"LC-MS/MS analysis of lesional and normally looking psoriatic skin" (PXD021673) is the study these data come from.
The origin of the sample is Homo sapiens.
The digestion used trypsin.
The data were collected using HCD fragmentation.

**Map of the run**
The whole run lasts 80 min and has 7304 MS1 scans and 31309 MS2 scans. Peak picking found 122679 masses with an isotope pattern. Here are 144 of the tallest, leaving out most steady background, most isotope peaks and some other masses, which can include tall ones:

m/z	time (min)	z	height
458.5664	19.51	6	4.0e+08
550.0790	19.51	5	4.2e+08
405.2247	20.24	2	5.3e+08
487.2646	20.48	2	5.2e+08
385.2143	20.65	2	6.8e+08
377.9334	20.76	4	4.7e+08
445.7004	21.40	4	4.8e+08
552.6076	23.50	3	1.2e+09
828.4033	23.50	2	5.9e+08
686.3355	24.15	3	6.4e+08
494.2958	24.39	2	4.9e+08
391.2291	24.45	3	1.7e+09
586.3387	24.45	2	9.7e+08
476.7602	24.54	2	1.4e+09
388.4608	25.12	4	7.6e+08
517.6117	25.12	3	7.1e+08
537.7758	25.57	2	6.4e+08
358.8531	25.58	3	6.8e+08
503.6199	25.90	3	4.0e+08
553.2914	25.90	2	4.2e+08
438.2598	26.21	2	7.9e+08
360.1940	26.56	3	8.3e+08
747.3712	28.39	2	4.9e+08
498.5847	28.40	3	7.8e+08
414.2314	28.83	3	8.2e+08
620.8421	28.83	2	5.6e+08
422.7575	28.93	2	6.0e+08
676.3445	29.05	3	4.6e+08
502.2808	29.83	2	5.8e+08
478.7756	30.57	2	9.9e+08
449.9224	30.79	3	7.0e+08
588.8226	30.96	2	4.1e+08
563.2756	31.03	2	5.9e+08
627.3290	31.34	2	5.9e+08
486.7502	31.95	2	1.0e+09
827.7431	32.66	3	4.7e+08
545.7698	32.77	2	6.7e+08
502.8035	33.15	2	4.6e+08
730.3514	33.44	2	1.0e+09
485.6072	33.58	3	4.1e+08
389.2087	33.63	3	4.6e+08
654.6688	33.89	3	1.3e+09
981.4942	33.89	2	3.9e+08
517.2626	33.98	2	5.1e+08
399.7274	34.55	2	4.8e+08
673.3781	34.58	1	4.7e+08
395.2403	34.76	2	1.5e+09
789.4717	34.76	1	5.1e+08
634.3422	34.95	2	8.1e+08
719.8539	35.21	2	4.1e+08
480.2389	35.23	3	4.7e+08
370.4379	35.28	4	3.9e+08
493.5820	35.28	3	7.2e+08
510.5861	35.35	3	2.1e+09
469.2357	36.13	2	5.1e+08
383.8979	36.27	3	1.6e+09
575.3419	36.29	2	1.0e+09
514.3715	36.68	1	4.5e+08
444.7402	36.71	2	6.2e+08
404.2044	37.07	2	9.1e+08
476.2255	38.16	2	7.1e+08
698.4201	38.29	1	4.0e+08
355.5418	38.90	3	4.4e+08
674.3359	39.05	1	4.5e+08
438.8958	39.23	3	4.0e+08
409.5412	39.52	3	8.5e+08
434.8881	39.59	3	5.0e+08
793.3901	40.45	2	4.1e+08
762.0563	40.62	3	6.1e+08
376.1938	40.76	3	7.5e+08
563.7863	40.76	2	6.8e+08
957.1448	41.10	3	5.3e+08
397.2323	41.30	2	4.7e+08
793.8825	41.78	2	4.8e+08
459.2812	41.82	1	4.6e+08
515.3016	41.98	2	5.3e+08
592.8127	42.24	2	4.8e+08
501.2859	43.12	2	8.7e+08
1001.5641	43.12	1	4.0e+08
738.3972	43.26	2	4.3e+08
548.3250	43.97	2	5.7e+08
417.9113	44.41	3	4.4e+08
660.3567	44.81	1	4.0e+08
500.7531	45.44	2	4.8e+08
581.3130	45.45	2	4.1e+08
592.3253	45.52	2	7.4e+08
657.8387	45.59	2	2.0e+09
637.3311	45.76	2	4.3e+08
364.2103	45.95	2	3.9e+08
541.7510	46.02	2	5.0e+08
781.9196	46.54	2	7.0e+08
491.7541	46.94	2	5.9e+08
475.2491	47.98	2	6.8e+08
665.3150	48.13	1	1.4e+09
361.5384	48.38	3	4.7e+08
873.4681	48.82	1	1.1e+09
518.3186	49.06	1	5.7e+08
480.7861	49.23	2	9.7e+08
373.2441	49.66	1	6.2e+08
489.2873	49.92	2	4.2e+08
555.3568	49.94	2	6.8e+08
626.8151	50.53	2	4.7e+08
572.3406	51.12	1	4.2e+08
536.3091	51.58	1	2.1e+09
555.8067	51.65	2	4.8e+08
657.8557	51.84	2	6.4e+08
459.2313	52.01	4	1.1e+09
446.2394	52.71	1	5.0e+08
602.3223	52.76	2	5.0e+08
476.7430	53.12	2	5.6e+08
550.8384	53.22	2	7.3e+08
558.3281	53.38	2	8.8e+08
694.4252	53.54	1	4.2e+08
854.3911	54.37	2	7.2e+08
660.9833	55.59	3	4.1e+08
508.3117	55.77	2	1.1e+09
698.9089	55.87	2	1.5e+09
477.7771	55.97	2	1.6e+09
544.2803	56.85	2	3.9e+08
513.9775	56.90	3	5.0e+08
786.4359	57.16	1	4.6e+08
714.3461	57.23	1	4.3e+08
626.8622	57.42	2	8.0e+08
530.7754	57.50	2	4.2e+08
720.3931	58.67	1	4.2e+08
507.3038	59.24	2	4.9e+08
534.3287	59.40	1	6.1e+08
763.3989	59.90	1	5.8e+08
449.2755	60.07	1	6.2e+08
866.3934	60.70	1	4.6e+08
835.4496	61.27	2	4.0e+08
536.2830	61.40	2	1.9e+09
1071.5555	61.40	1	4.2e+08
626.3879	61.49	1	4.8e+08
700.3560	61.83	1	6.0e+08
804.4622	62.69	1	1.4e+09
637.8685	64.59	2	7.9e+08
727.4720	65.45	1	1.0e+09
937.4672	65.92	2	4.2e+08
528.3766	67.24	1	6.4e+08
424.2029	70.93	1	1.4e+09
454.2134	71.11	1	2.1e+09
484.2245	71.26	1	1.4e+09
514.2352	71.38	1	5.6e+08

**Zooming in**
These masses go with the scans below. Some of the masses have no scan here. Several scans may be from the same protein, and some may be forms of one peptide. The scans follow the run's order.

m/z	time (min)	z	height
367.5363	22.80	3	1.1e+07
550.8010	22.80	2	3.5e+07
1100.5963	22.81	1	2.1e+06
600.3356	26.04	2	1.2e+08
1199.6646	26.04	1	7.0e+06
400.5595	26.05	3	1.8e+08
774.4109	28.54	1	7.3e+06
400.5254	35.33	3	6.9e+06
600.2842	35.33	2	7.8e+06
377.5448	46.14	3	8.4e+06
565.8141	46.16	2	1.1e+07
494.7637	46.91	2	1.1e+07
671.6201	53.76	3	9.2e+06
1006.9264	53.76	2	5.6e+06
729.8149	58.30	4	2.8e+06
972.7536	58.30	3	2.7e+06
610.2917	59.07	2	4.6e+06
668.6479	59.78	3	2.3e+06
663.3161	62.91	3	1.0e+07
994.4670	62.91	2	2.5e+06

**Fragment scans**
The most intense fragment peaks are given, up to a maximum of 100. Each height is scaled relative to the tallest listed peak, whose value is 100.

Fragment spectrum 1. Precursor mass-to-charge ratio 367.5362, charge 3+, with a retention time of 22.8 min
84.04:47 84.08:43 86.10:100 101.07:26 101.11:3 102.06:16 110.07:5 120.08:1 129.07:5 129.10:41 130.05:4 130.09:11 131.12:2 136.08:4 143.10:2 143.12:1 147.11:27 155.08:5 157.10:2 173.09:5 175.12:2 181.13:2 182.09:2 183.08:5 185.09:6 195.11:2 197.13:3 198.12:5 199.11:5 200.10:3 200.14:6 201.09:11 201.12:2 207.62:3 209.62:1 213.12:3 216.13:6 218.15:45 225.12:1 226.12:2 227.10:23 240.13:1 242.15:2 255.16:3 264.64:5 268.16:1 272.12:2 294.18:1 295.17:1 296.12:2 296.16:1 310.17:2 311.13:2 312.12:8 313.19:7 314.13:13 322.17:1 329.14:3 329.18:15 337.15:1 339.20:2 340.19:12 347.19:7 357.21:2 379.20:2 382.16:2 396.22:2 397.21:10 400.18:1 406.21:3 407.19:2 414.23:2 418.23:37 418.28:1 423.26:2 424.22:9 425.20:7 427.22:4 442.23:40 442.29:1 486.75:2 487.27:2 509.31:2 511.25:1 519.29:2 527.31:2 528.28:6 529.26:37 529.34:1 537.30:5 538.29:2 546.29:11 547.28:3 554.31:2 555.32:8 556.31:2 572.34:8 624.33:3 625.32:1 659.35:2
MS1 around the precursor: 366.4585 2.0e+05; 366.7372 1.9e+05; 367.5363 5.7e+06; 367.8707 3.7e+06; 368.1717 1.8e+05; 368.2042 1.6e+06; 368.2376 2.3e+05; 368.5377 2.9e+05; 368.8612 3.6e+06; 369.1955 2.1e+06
Assignment: KSPELQAEAK
Probability: 99%
Next best: none in contention
Source protein: Apolipoprotein A-II (APOA2, P02652)
Assigned peaks:
imm(E-H2O)	84.04
imm(K-NH3)	84.08
imm(L/I)	86.10
imm(Q)	101.07
a1	101.11
imm(E)	102.06
y1-H2O	129.10
y1-NH3	130.09
y1	147.11
b3 2+	157.10
internal-AE-CO	173.09
internal-AE-H2O	183.08
internal-SP	185.09
b2-H2O	198.12
b2-NH3	199.11
internal-QA	200.10
y2-H2O	200.14
internal-AE	201.09
y2-NH3	201.12
y4 2+	209.62
b2	216.13
y2	218.15
internal-PE	227.10
internal-LQ	242.15
y5-H2O 2+	264.64
internal-AEA	272.12
b3-H2O	295.17
b3-NH3	296.16
b3	313.19
internal-SPE	314.13
internal-QAE	329.14
y3-H2O	329.18
internal-PEL	340.19
y3	347.19
a4	414.23
y4	418.23
b4-H2O	424.22
b4-NH3	425.20
internal-SPEL	427.22
b4	442.23
y9 2+	486.75
y5-H2O	528.28
y5-NH3	529.26
b5-H2O	537.30
y5	546.29
b5	555.32

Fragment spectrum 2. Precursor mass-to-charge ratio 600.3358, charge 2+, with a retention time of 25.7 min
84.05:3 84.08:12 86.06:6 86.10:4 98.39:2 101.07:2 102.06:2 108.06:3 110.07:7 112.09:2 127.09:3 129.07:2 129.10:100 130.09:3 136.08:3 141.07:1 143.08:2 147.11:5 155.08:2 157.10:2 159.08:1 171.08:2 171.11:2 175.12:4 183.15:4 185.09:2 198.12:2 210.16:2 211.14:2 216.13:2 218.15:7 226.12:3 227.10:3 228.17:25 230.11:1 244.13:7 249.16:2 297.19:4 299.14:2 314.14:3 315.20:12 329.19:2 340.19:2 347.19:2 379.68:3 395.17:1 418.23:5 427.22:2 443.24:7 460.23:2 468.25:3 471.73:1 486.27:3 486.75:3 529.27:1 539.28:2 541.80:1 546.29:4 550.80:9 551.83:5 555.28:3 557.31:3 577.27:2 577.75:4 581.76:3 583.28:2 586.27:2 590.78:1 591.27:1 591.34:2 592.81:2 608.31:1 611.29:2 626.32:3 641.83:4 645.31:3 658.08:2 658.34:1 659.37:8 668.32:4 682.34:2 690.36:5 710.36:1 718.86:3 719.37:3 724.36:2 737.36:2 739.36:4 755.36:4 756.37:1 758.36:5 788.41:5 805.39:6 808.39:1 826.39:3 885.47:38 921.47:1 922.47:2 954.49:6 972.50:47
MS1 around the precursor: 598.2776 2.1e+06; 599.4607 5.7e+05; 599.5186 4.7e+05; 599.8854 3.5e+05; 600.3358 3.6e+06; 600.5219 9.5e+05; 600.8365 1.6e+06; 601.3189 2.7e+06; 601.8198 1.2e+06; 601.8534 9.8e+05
Against scan 1, the neutral mass is about 99.07 Da heavier. Shared peaks include that scan's y1, y2, y3, y4, y5 and y9 2+. Shifted by that mass: that scan's b2 to 315.20 (b3 here).
Assignment: VKSPELQAEAK
Probability: 99%
Next best: none in contention
Source protein: Apolipoprotein A-II (APOA2, P02652)
Assigned peaks:
imm(E-H2O)	84.05
imm(K-NH3)	84.08
imm(L/I)	86.10
imm(Q)	101.07
imm(E)	102.06
y1-H2O	129.10
y1-NH3	130.09
y1	147.11
b2-H2O	210.16
b2-NH3	211.14
y2	218.15
b2	228.17
b3-H2O	297.19
internal-SPE	314.14
b3	315.20
internal-PEL	340.19
y3	347.19
y4	418.23
internal-SPEL	427.22
y8 2+	443.24
internal-PELQ	468.25
y9 2+	486.75
internal-PELQA	539.28
y10-H2O 2+	541.80
y5	546.29
y10 2+	550.80
y6	659.37
internal-PELQAE	668.32
y7	788.41
y8	885.47
y9-H2O	954.49
y9	972.50

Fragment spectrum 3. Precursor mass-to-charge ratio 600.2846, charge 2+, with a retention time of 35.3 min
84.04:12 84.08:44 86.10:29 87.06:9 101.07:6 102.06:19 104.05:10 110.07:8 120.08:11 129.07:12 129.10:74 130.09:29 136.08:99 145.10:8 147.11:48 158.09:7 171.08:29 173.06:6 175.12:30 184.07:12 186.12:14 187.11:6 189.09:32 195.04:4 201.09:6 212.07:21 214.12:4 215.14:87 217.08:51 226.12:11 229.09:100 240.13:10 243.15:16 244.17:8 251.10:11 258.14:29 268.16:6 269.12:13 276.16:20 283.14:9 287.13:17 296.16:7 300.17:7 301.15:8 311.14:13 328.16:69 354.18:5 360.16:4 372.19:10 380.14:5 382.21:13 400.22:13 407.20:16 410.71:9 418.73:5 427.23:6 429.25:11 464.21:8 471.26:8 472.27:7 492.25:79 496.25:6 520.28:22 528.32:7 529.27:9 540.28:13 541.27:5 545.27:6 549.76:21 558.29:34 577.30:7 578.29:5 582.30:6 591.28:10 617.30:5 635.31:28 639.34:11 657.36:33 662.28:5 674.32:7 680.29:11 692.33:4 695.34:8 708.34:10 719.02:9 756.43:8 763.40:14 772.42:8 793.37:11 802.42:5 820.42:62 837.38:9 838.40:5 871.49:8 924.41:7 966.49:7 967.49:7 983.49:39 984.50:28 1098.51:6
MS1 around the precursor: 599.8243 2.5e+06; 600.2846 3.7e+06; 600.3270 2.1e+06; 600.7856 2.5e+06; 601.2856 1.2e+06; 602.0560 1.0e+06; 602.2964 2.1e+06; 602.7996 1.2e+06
Assignment: TDYGKDLMEK
Probability: 99%
Next best: none in contention
Source protein: Apolipoprotein A-II (APOA2, P02652)
Assigned peaks:
imm(E-H2O)	84.04
imm(K-NH3)	84.08
imm(L/I)	86.10
imm(E)	102.06
imm(M)	104.05
y1-H2O	129.10
y1-NH3	130.09
imm(Y)	136.08
y1	147.11
internal-GK	186.12
a2	189.09
b2	217.08
y2-H2O	258.14
y2	276.16
internal-GKD	301.15
internal-DLM	360.16
b3	380.14
y6 2+	382.21
y3	407.20
y7 2+	410.71
internal-DYGK	464.21
y8 2+	492.25
y4	520.28
y9 2+	549.76
p-H2O 2+	591.28
y5-H2O	617.30
y5	635.31
b6-H2O	662.28
b6	680.29
y6	763.40
b7	793.37
y7-H2O	802.42
y7	820.42
b8	924.41
y8	983.49
y9	1098.51

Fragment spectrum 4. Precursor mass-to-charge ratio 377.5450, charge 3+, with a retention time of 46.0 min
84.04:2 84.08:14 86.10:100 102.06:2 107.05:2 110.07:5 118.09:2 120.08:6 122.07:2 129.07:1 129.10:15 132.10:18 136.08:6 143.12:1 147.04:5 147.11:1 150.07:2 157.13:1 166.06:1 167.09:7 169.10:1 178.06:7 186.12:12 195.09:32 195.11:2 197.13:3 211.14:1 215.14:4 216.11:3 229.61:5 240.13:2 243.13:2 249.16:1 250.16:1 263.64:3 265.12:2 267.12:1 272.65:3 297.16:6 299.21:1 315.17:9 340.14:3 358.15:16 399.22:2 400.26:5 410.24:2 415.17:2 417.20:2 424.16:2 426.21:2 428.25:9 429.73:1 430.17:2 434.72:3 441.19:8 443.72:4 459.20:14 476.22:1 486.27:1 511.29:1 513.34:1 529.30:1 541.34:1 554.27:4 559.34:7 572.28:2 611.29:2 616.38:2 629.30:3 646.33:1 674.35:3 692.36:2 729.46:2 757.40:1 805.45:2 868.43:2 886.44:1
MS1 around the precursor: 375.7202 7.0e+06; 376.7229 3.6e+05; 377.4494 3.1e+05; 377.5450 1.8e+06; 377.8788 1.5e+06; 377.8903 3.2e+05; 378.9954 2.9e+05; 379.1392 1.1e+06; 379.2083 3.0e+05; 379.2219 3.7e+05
Assignment: GHYTIGKEII
Probability: 99%
Next best: none in contention
Source protein: Tubulin alpha-1B chain (TUBA1B, P68363) (or a close relative)
Assigned peaks:
imm(E-H2O)	84.04
imm(K-NH3)	84.08
imm(L/I)	86.10
imm(E)	102.06
imm(H)	110.07
y1	132.10
imm(Y)	136.08
a2	167.09
internal-GK	186.12
b2	195.09
internal-TI-H2O	197.13
internal-TI	215.14
internal-EI	243.13
internal-YT	265.12
internal-GKE-H2O	297.16
internal-IGK	299.21
internal-GKE	315.17
b3-H2O	340.14
b3	358.15
internal-TIGK	400.26
internal-IGKE	428.25
b8-H2O 2+	434.72
b4-H2O	441.19
b8 2+	443.72
b4	459.20
y5-H2O	541.34
b5-H2O	554.27
y5	559.34
b5	572.28
b6-H2O	611.29
b6	629.30
b7	757.40
b8-H2O	868.43
b8	886.44

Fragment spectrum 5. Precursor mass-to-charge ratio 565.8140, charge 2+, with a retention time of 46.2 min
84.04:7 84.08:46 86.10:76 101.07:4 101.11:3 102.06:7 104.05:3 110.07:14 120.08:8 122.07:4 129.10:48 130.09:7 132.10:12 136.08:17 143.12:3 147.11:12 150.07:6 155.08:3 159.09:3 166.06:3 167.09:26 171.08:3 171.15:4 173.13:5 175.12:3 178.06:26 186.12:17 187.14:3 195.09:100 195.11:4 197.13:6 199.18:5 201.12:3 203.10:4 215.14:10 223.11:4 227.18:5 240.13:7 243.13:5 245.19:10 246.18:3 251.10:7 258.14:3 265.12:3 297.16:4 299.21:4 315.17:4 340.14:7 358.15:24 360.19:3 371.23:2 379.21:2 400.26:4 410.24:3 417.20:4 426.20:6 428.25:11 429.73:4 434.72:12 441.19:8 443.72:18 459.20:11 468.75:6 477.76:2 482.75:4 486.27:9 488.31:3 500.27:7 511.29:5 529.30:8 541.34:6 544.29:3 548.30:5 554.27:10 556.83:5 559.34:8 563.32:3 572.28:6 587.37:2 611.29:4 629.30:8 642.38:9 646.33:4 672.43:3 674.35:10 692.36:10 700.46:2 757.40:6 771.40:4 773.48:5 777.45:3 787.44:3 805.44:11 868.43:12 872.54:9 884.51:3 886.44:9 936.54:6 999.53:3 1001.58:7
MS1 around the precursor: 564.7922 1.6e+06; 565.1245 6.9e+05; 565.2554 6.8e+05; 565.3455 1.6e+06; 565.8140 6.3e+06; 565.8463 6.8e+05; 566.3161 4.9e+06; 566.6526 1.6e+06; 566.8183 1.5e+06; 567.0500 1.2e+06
The same neutral mass as scan 4, in a different charge state and at about the same time. The peaks in common include scan 4's b4, b5, b6, b7, b8, b8 2+, y1 and y5.
Assignment: GHYTIGKEII
Probability: 99%
Next best: none in contention
Source protein: Tubulin alpha-1B chain (TUBA1B, P68363) (or a close relative)
Assigned peaks:
imm(E-H2O)	84.04
imm(K-NH3)	84.08
imm(L/I)	86.10
imm(K)	101.11
imm(E)	102.06
imm(H)	110.07
y1	132.10
imm(Y)	136.08
a2	167.09
internal-GK	186.12
internal-TI-CO	187.14
b2	195.09
internal-TI-H2O	197.13
internal-TI	215.14
y2-H2O	227.18
internal-KE-H2O	240.13
internal-EI	243.13
y2	245.19
internal-KE	258.14
internal-YT	265.12
internal-GKE-H2O	297.16
internal-IGK	299.21
internal-GKE	315.17
b3-H2O	340.14
b3	358.15
internal-KEI	371.23
b7 2+	379.21
internal-IGKE	428.25
b8-H2O 2+	434.72
b4-H2O	441.19
b8 2+	443.72
b4	459.20
b9 2+	500.27
y5-H2O	541.34
a5	544.29
b5-H2O	554.27
y5	559.34
b5	572.28
b6-H2O	611.29
b6	629.30
y6	672.43
b7	757.40
y7	773.48
b8-H2O	868.43
b8	886.44
y8	936.54
b9	999.53

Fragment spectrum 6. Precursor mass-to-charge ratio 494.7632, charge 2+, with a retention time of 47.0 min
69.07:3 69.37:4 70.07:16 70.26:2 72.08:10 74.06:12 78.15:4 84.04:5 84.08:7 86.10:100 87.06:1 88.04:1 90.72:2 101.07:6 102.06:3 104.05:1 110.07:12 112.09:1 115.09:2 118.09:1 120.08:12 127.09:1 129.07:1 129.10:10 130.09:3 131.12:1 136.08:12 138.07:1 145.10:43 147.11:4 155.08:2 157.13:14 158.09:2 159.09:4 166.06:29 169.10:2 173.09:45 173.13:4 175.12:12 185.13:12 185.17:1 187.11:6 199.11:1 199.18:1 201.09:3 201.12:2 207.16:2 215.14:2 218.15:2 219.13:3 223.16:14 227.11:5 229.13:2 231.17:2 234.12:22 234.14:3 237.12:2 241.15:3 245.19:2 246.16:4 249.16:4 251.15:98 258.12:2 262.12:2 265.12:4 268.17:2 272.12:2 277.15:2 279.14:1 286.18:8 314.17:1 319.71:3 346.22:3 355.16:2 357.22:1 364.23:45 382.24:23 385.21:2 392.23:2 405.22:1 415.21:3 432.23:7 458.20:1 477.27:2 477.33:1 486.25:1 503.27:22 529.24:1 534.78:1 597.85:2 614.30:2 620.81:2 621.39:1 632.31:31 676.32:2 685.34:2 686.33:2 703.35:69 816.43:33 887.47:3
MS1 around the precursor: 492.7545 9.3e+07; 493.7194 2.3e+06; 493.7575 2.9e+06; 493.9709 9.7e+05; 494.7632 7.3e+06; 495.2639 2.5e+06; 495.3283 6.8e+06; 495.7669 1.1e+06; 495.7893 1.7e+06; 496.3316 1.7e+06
Assignment: TAIAEAWAR
Probability: 99%
Next best: none in contention
Source protein: Tubulin alpha-1B chain (TUBA1B, P68363) (or a close relative)
Assigned peaks:
a1	74.06
imm(E-H2O)	84.04
imm(L/I)	86.10
imm(E)	102.06
imm(R-NH3)	112.09
a2	145.10
b2-H2O	155.08
internal-AI-CO	157.13
y1-NH3	158.09
imm(W)	159.09
b2	173.09
y1	175.12
internal-AI	185.13
internal-AE	201.09
y2-NH3	229.13
y2	246.16
internal-AW	258.12
b3-H2O	268.17
internal-AEA	272.12
b3	286.18
internal-IAE	314.17
b4	357.22
internal-AIAE	385.21
y3-NH3	415.21
y3	432.23
internal-AEAW	458.20
b5	486.25
y4	503.27
y5-H2O	614.30
y5	632.31
y6-H2O	685.34
y6-NH3	686.33
y6	703.35
y7	816.43
y8	887.47

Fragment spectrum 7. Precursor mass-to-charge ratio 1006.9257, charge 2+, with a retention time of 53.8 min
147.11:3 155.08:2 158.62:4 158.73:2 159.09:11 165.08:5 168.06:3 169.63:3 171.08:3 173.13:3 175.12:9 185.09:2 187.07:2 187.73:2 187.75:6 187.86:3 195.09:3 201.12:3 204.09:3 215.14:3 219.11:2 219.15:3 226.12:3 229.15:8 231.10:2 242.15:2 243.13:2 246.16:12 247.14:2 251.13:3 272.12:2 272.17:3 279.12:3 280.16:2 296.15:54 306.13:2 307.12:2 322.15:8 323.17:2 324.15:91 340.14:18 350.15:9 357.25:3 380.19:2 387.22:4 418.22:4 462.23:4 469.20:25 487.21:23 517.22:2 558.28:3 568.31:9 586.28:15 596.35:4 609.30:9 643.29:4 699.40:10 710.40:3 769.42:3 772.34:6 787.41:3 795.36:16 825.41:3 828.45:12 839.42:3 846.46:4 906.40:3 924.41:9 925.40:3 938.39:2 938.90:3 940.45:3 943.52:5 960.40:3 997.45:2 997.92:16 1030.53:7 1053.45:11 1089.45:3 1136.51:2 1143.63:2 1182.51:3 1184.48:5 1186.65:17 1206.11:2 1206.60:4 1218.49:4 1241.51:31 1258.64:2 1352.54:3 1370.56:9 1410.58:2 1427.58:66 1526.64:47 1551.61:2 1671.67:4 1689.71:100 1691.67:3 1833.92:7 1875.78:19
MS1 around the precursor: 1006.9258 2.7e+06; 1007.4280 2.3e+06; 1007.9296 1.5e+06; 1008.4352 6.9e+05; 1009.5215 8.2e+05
Assignment: HWYVGEGMEEGEFSEAR
Probability: 99%
Next best: none in contention
Source protein: Tubulin alpha-1B chain (TUBA1B, P68363) (or a close relative)
Assigned peaks:
imm(W)	159.09
y1	175.12
internal-GE	187.07
y2	246.16
a2	296.15
b2-H2O	306.13
internal-WY-CO	322.15
b2	324.15
internal-WY	350.15
y4	462.23
b3-H2O	469.20
b3	487.21
a4	558.28
b4	586.28
y5	609.30
b5	643.29
b6	772.34
y7	795.36
y8-H2O	906.40
y8	924.41
y16 2+	938.39
y16 2+ iso1	938.90
b8	960.40
p-H2O 2+	997.92
y9	1053.45
b9	1089.45
y10	1184.48
b10	1218.49
y11	1241.51
y12-H2O	1352.54
y12	1370.56
y13	1427.58
y14	1526.64
b13	1551.61
y15	1689.71
y16	1875.78

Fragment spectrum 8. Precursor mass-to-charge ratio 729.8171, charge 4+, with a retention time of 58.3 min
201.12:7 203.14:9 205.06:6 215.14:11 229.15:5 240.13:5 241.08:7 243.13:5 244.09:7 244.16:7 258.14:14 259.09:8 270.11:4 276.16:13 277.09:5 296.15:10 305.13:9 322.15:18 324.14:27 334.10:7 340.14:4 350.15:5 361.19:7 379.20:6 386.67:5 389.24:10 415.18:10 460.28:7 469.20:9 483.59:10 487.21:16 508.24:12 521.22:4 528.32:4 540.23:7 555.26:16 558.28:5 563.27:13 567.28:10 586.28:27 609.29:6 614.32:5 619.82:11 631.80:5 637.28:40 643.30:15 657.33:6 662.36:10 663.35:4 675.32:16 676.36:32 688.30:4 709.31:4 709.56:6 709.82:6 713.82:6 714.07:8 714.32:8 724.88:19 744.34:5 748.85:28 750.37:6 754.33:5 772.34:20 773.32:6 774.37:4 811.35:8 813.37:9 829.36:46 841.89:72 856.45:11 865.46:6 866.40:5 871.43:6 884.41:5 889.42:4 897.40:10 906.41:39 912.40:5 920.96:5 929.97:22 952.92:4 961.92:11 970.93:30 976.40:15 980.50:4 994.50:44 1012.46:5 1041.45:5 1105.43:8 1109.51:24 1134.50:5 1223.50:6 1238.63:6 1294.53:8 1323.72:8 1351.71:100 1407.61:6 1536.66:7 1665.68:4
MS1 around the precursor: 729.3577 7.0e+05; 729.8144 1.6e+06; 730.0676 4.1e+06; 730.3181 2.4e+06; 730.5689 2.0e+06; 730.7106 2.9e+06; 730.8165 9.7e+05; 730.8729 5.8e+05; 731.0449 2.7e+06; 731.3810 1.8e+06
Against scan 7, this peptide measures about 903.40 Da heavier. Shared peaks include that scan's b2, b3, b4, b5 and b6.
Assignment: HWYVGEGM(+15.99)EEGEFSEAREDMAALEK
Probability: 99%
Next best: none in contention
Source protein: Tubulin alpha-1B chain (TUBA1B, P68363) (or a close relative)
Assigned peaks:
internal-GM(+15.99)	205.06
internal-LE-CO	215.14
internal-EE-H2O	241.08
internal-LE	243.13
internal-GEG	244.09
y2-H2O	258.14
internal-EE	259.09
y2	276.16
internal-M(+15.99)E	277.09
a2	296.15
b5 2+	322.15
b2	324.14
internal-EGM(+15.99)	334.10
internal-WY	350.15
b6 2+	386.67
y3	389.24
b7 2+	415.18
y4	460.28
b3-H2O	469.20
b3	487.21
y10-H2O 2+	558.28
y10 2+	567.28
b4	586.28
y11 2+	631.80
b5	643.30
y6	662.36
y12 2+	675.32
p-CH4SO 4+	713.82
p-CH4SO 4+ iso1	714.07
p-CH4SO 4+ iso2	714.32
a6	744.34
y13 2+	748.85
b6-H2O	754.33
b6	772.34
b7-H2O	811.35
y14 2+	813.37
b7	829.36
y15 2+	841.89
y16-H2O 2+	897.40
b8-CH4SO	912.40
y17-H2O 2+	961.92
y17 2+	970.93
b8	976.40
b9	1105.43

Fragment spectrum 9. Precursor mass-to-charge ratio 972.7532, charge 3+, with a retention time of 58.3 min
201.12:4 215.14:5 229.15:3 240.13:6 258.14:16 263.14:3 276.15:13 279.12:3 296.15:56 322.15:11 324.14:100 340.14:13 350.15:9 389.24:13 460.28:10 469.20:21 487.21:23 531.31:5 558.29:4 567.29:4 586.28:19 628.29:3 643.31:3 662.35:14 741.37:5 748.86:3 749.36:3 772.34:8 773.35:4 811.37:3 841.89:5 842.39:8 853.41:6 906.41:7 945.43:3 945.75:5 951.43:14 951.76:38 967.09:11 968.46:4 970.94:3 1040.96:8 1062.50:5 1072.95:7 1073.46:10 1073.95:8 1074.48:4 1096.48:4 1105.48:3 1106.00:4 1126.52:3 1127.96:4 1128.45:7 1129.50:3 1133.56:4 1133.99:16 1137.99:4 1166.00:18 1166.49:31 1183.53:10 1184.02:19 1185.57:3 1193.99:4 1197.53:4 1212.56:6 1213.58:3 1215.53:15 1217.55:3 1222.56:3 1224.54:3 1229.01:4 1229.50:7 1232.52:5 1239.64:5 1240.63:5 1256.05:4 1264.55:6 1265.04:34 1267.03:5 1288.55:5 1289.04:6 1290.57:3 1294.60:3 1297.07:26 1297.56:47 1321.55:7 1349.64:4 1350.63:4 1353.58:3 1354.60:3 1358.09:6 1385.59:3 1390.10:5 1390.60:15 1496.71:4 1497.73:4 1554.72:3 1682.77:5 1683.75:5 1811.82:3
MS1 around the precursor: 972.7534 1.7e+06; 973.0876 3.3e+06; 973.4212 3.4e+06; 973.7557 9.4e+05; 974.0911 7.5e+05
The same neutral mass as scan 8, at another charge and at about the same time. The peaks in common include that scan's y2, y3, y4, y6, y10 2+, y13 2+, y15 2+ and y17 2+.
Assignment: HWYVGEGM(+15.99)EEGEFSEAREDMAALEK
Probability: 99%
Next best: none in contention
Source protein: Tubulin alpha-1B chain (TUBA1B, P68363) (or a close relative)
Assigned peaks:
y2-H2O	258.14
internal-YV	263.14
y2	276.15
a2	296.15
b5 2+	322.15
b2	324.14
internal-WY	350.15
y3	389.24
y4	460.28
b3-H2O	469.20
b3	487.21
y5	531.31
y10-H2O 2+	558.29
y10 2+	567.29
b4	586.28
b5	643.31
y6	662.35
y13 2+	748.86
y13 2+ iso1	749.36
b6	772.34
y15 2+	841.89
y15 2+ iso1	842.39
y8	906.41
p-NH3 3+	967.09
y17 2+	970.94
y19-CH4SO 2+	1040.96
y19 2+	1072.95
b19 2+	1127.96
y10	1133.56
y21-CH4SO 2+	1133.99
y21 2+	1166.00
y21 2+ iso1	1166.49
y22-CH4SO 2+	1183.53
y22-CH4SO 2+ iso1	1184.02
y22 2+	1215.53
b21 2+	1229.01
y23-NH3 2+	1288.55
y23 2+	1297.07
y23 2+ iso1	1297.56
y12	1349.64
y12 iso1	1350.63
y24-CH4SO 2+	1358.09
b24 2+	1385.59
y24 2+	1390.10
y24 2+ iso1	1390.60
y13	1496.71
y15	1682.77
y16	1811.82

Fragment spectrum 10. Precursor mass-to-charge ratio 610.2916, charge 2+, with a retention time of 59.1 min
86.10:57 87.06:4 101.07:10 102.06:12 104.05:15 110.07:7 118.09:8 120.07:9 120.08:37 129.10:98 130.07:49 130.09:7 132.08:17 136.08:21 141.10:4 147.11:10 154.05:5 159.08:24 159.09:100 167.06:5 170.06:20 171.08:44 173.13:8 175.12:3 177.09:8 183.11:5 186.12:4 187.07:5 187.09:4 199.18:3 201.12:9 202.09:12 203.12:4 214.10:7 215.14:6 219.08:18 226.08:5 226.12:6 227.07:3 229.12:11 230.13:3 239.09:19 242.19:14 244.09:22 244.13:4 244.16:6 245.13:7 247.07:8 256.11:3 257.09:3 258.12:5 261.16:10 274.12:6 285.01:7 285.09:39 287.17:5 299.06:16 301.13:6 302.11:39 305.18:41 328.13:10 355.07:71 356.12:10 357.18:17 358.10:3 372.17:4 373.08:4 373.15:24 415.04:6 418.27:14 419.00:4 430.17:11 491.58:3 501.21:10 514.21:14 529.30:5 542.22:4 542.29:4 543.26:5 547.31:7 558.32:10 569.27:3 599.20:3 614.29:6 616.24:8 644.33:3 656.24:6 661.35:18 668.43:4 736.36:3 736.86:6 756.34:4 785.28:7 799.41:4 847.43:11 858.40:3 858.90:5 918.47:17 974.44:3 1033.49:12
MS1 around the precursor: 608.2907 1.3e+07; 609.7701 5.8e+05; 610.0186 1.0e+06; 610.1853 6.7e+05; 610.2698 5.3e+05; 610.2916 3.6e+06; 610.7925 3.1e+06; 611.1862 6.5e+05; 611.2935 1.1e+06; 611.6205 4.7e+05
Assignment: WDAWNELKGT
Probability: 99%
Next best: none in contention
Source protein: Acyl-CoA-binding protein (DBI, P07108)
Assigned peaks:
imm(L/I)	86.10
imm(N)	87.06
y1-H2O	102.06
y1	120.07
y2-H2O	159.08
imm(W)	159.09
y2	177.09
a2	274.12
y3-H2O	287.17
b2	302.11
y3	305.18
internal-NEL	357.18
internal-AWN	372.17
b3	373.15
y4	418.27
internal-WNE	430.17
internal-AWNE	501.21
y5-H2O	529.30
internal-WNEL	543.26
y5	547.31
y6-NH3	644.33
b5-NH3	656.24
y6	661.35
b6-NH3	785.28
y7	847.43
y8	918.47
y9	1033.49

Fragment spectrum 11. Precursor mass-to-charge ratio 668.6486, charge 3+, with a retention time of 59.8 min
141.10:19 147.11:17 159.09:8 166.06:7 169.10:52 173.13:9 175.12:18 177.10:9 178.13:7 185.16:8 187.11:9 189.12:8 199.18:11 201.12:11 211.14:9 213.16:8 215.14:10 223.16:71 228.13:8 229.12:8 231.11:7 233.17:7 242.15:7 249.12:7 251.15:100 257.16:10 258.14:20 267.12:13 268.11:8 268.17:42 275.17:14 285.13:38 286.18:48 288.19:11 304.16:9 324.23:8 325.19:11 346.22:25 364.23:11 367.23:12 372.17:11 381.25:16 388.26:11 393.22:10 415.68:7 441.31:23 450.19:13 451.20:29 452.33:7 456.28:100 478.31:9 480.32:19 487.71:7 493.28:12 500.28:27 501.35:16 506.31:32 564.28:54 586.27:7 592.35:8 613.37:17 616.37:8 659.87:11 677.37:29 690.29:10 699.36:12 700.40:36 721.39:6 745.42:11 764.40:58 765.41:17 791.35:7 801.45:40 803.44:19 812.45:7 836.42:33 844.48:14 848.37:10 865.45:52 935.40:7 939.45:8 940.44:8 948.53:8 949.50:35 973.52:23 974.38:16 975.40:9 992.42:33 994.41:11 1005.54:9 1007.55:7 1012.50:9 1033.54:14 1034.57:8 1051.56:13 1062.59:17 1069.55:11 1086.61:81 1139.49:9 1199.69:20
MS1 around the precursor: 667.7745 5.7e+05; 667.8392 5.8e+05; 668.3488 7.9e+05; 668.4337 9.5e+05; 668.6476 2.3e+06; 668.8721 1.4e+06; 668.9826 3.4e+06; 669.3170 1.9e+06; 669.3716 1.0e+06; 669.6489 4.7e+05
Assignment: FHSFGGGTGSGFTSLLM(+15.99)ER
Probability: 99%
Next best: none in contention
Source protein: Tubulin alpha-1B chain (TUBA1B, P68363) (or a close relative)
Assigned peaks:
y1	175.12
b2	285.13
y2	304.16
b3	372.17
b9-H2O 2+	415.68
y3	451.20
b11-H2O 2+	487.71
y4-CH4SO	500.28
y4	564.28
y5-CH4SO	613.37
y5	677.37
y6-CH4SO	700.40
y6	764.40
b8	791.35
y7-CH4SO	801.45
b9	848.37
y7	865.45
b10	935.40
b11	992.42
y9-CH4SO	1005.54
b12	1139.49

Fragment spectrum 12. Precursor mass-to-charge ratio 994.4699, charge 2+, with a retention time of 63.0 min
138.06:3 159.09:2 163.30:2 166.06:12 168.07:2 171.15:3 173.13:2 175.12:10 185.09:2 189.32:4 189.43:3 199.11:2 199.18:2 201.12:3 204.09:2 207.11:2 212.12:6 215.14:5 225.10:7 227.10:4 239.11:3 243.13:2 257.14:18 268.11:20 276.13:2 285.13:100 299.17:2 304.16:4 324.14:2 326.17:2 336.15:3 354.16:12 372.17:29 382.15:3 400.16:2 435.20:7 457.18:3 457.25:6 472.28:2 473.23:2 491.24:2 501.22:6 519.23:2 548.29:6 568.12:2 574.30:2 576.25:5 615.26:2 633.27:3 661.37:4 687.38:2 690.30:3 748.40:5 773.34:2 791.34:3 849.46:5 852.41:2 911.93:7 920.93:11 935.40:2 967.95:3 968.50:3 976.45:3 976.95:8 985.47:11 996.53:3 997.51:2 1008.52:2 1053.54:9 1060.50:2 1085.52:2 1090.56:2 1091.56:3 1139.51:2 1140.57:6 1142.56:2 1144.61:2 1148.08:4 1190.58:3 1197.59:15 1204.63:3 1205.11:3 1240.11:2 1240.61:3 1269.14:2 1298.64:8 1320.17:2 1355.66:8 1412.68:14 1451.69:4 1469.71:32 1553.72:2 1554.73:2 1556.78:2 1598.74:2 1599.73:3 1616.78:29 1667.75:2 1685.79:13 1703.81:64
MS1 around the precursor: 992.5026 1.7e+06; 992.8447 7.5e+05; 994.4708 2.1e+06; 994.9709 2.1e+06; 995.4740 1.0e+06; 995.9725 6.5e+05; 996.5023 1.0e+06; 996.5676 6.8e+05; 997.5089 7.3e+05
Relative to scan 11, this peptide measures about 16.00 Da lighter. Recurring here: that scan's b2, b3, b8, b10, y1 and y2. Moved by the same mass: that scan's y3 to 435.20, y4 to 548.29, y5 to 661.37, y6 to 748.40.
Assignment: FHSFGGGTGSGFTSLLMER
Probability: 99%
Next best: none in contention
Source protein: Tubulin alpha-1B chain (TUBA1B, P68363) (or a close relative)
Assigned peaks:
internal-SL-CO	173.13
y1	175.12
internal-SL	201.12
internal-HS	225.10
a2	257.14
b2	285.13
y2	304.16
b3-H2O	354.16
b3	372.17
y3	435.20
a4	491.24
b4-H2O	501.22
b4	519.23
y4	548.29
b5	576.25
b6-H2O	615.26
b6	633.27
y5	661.37
b7	690.30
y6	748.40
b8-H2O	773.34
b8	791.34
y17 2+	852.41
y18-H2O 2+	911.93
y18 2+	920.93
b10	935.40
p-H2O 2+	985.47
y8	996.53
y9	1053.54
y10	1140.57
y11	1197.59
y12	1298.64
y13	1355.66
y14	1412.68
y15-H2O	1451.69
y15	1469.71
y16-NH3	1599.73
y16	1616.78
y17-H2O	1685.79
y17	1703.81

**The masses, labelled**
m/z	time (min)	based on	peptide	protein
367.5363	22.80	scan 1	KSPELQAEAK	APOA2
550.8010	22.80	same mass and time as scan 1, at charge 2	KSPELQAEAK	APOA2
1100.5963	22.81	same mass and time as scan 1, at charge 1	KSPELQAEAK	APOA2
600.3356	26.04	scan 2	VKSPELQAEAK	APOA2
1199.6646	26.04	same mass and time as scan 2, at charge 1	VKSPELQAEAK	APOA2
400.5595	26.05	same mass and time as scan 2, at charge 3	VKSPELQAEAK	APOA2
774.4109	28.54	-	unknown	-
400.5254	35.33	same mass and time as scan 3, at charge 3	TDYGKDLMEK	APOA2
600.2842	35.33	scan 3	TDYGKDLMEK	APOA2
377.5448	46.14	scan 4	GHYTIGKEII	TUBA1B (or a close relative)
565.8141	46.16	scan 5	GHYTIGKEII	TUBA1B (or a close relative)
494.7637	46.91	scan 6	TAIAEAWAR	TUBA1B (or a close relative)
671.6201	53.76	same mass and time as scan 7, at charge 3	HWYVGEGMEEGEFSEAR	TUBA1B (or a close relative)
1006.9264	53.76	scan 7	HWYVGEGMEEGEFSEAR	TUBA1B (or a close relative)
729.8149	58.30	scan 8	HWYVGEGM(+15.99)EEGEFSEAREDMAALEK	TUBA1B (or a close relative)
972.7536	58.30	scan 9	HWYVGEGM(+15.99)EEGEFSEAREDMAALEK	TUBA1B (or a close relative)
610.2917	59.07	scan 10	WDAWNELKGT	DBI
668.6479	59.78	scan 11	FHSFGGGTGSGFTSLLM(+15.99)ER	TUBA1B (or a close relative)
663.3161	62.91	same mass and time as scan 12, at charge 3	FHSFGGGTGSGFTSLLMER	TUBA1B (or a close relative)
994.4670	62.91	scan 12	FHSFGGGTGSGFTSLLMER	TUBA1B (or a close relative)

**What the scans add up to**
- Scans 1, 2 and 3: 3 peptides of Apolipoprotein A-II (APOA2, P02652). These scans cover residues 42-62 of its 100 residues.
- Scans 4, 5, 6, 7, 8, 9, 11 and 12: 5 peptides of Tubulin alpha-1B chain (TUBA1B, P68363). These scans cover residues 106-115, 138-156, 382-390 and 406-430 of its 451 residues. Each could also come from a close relative.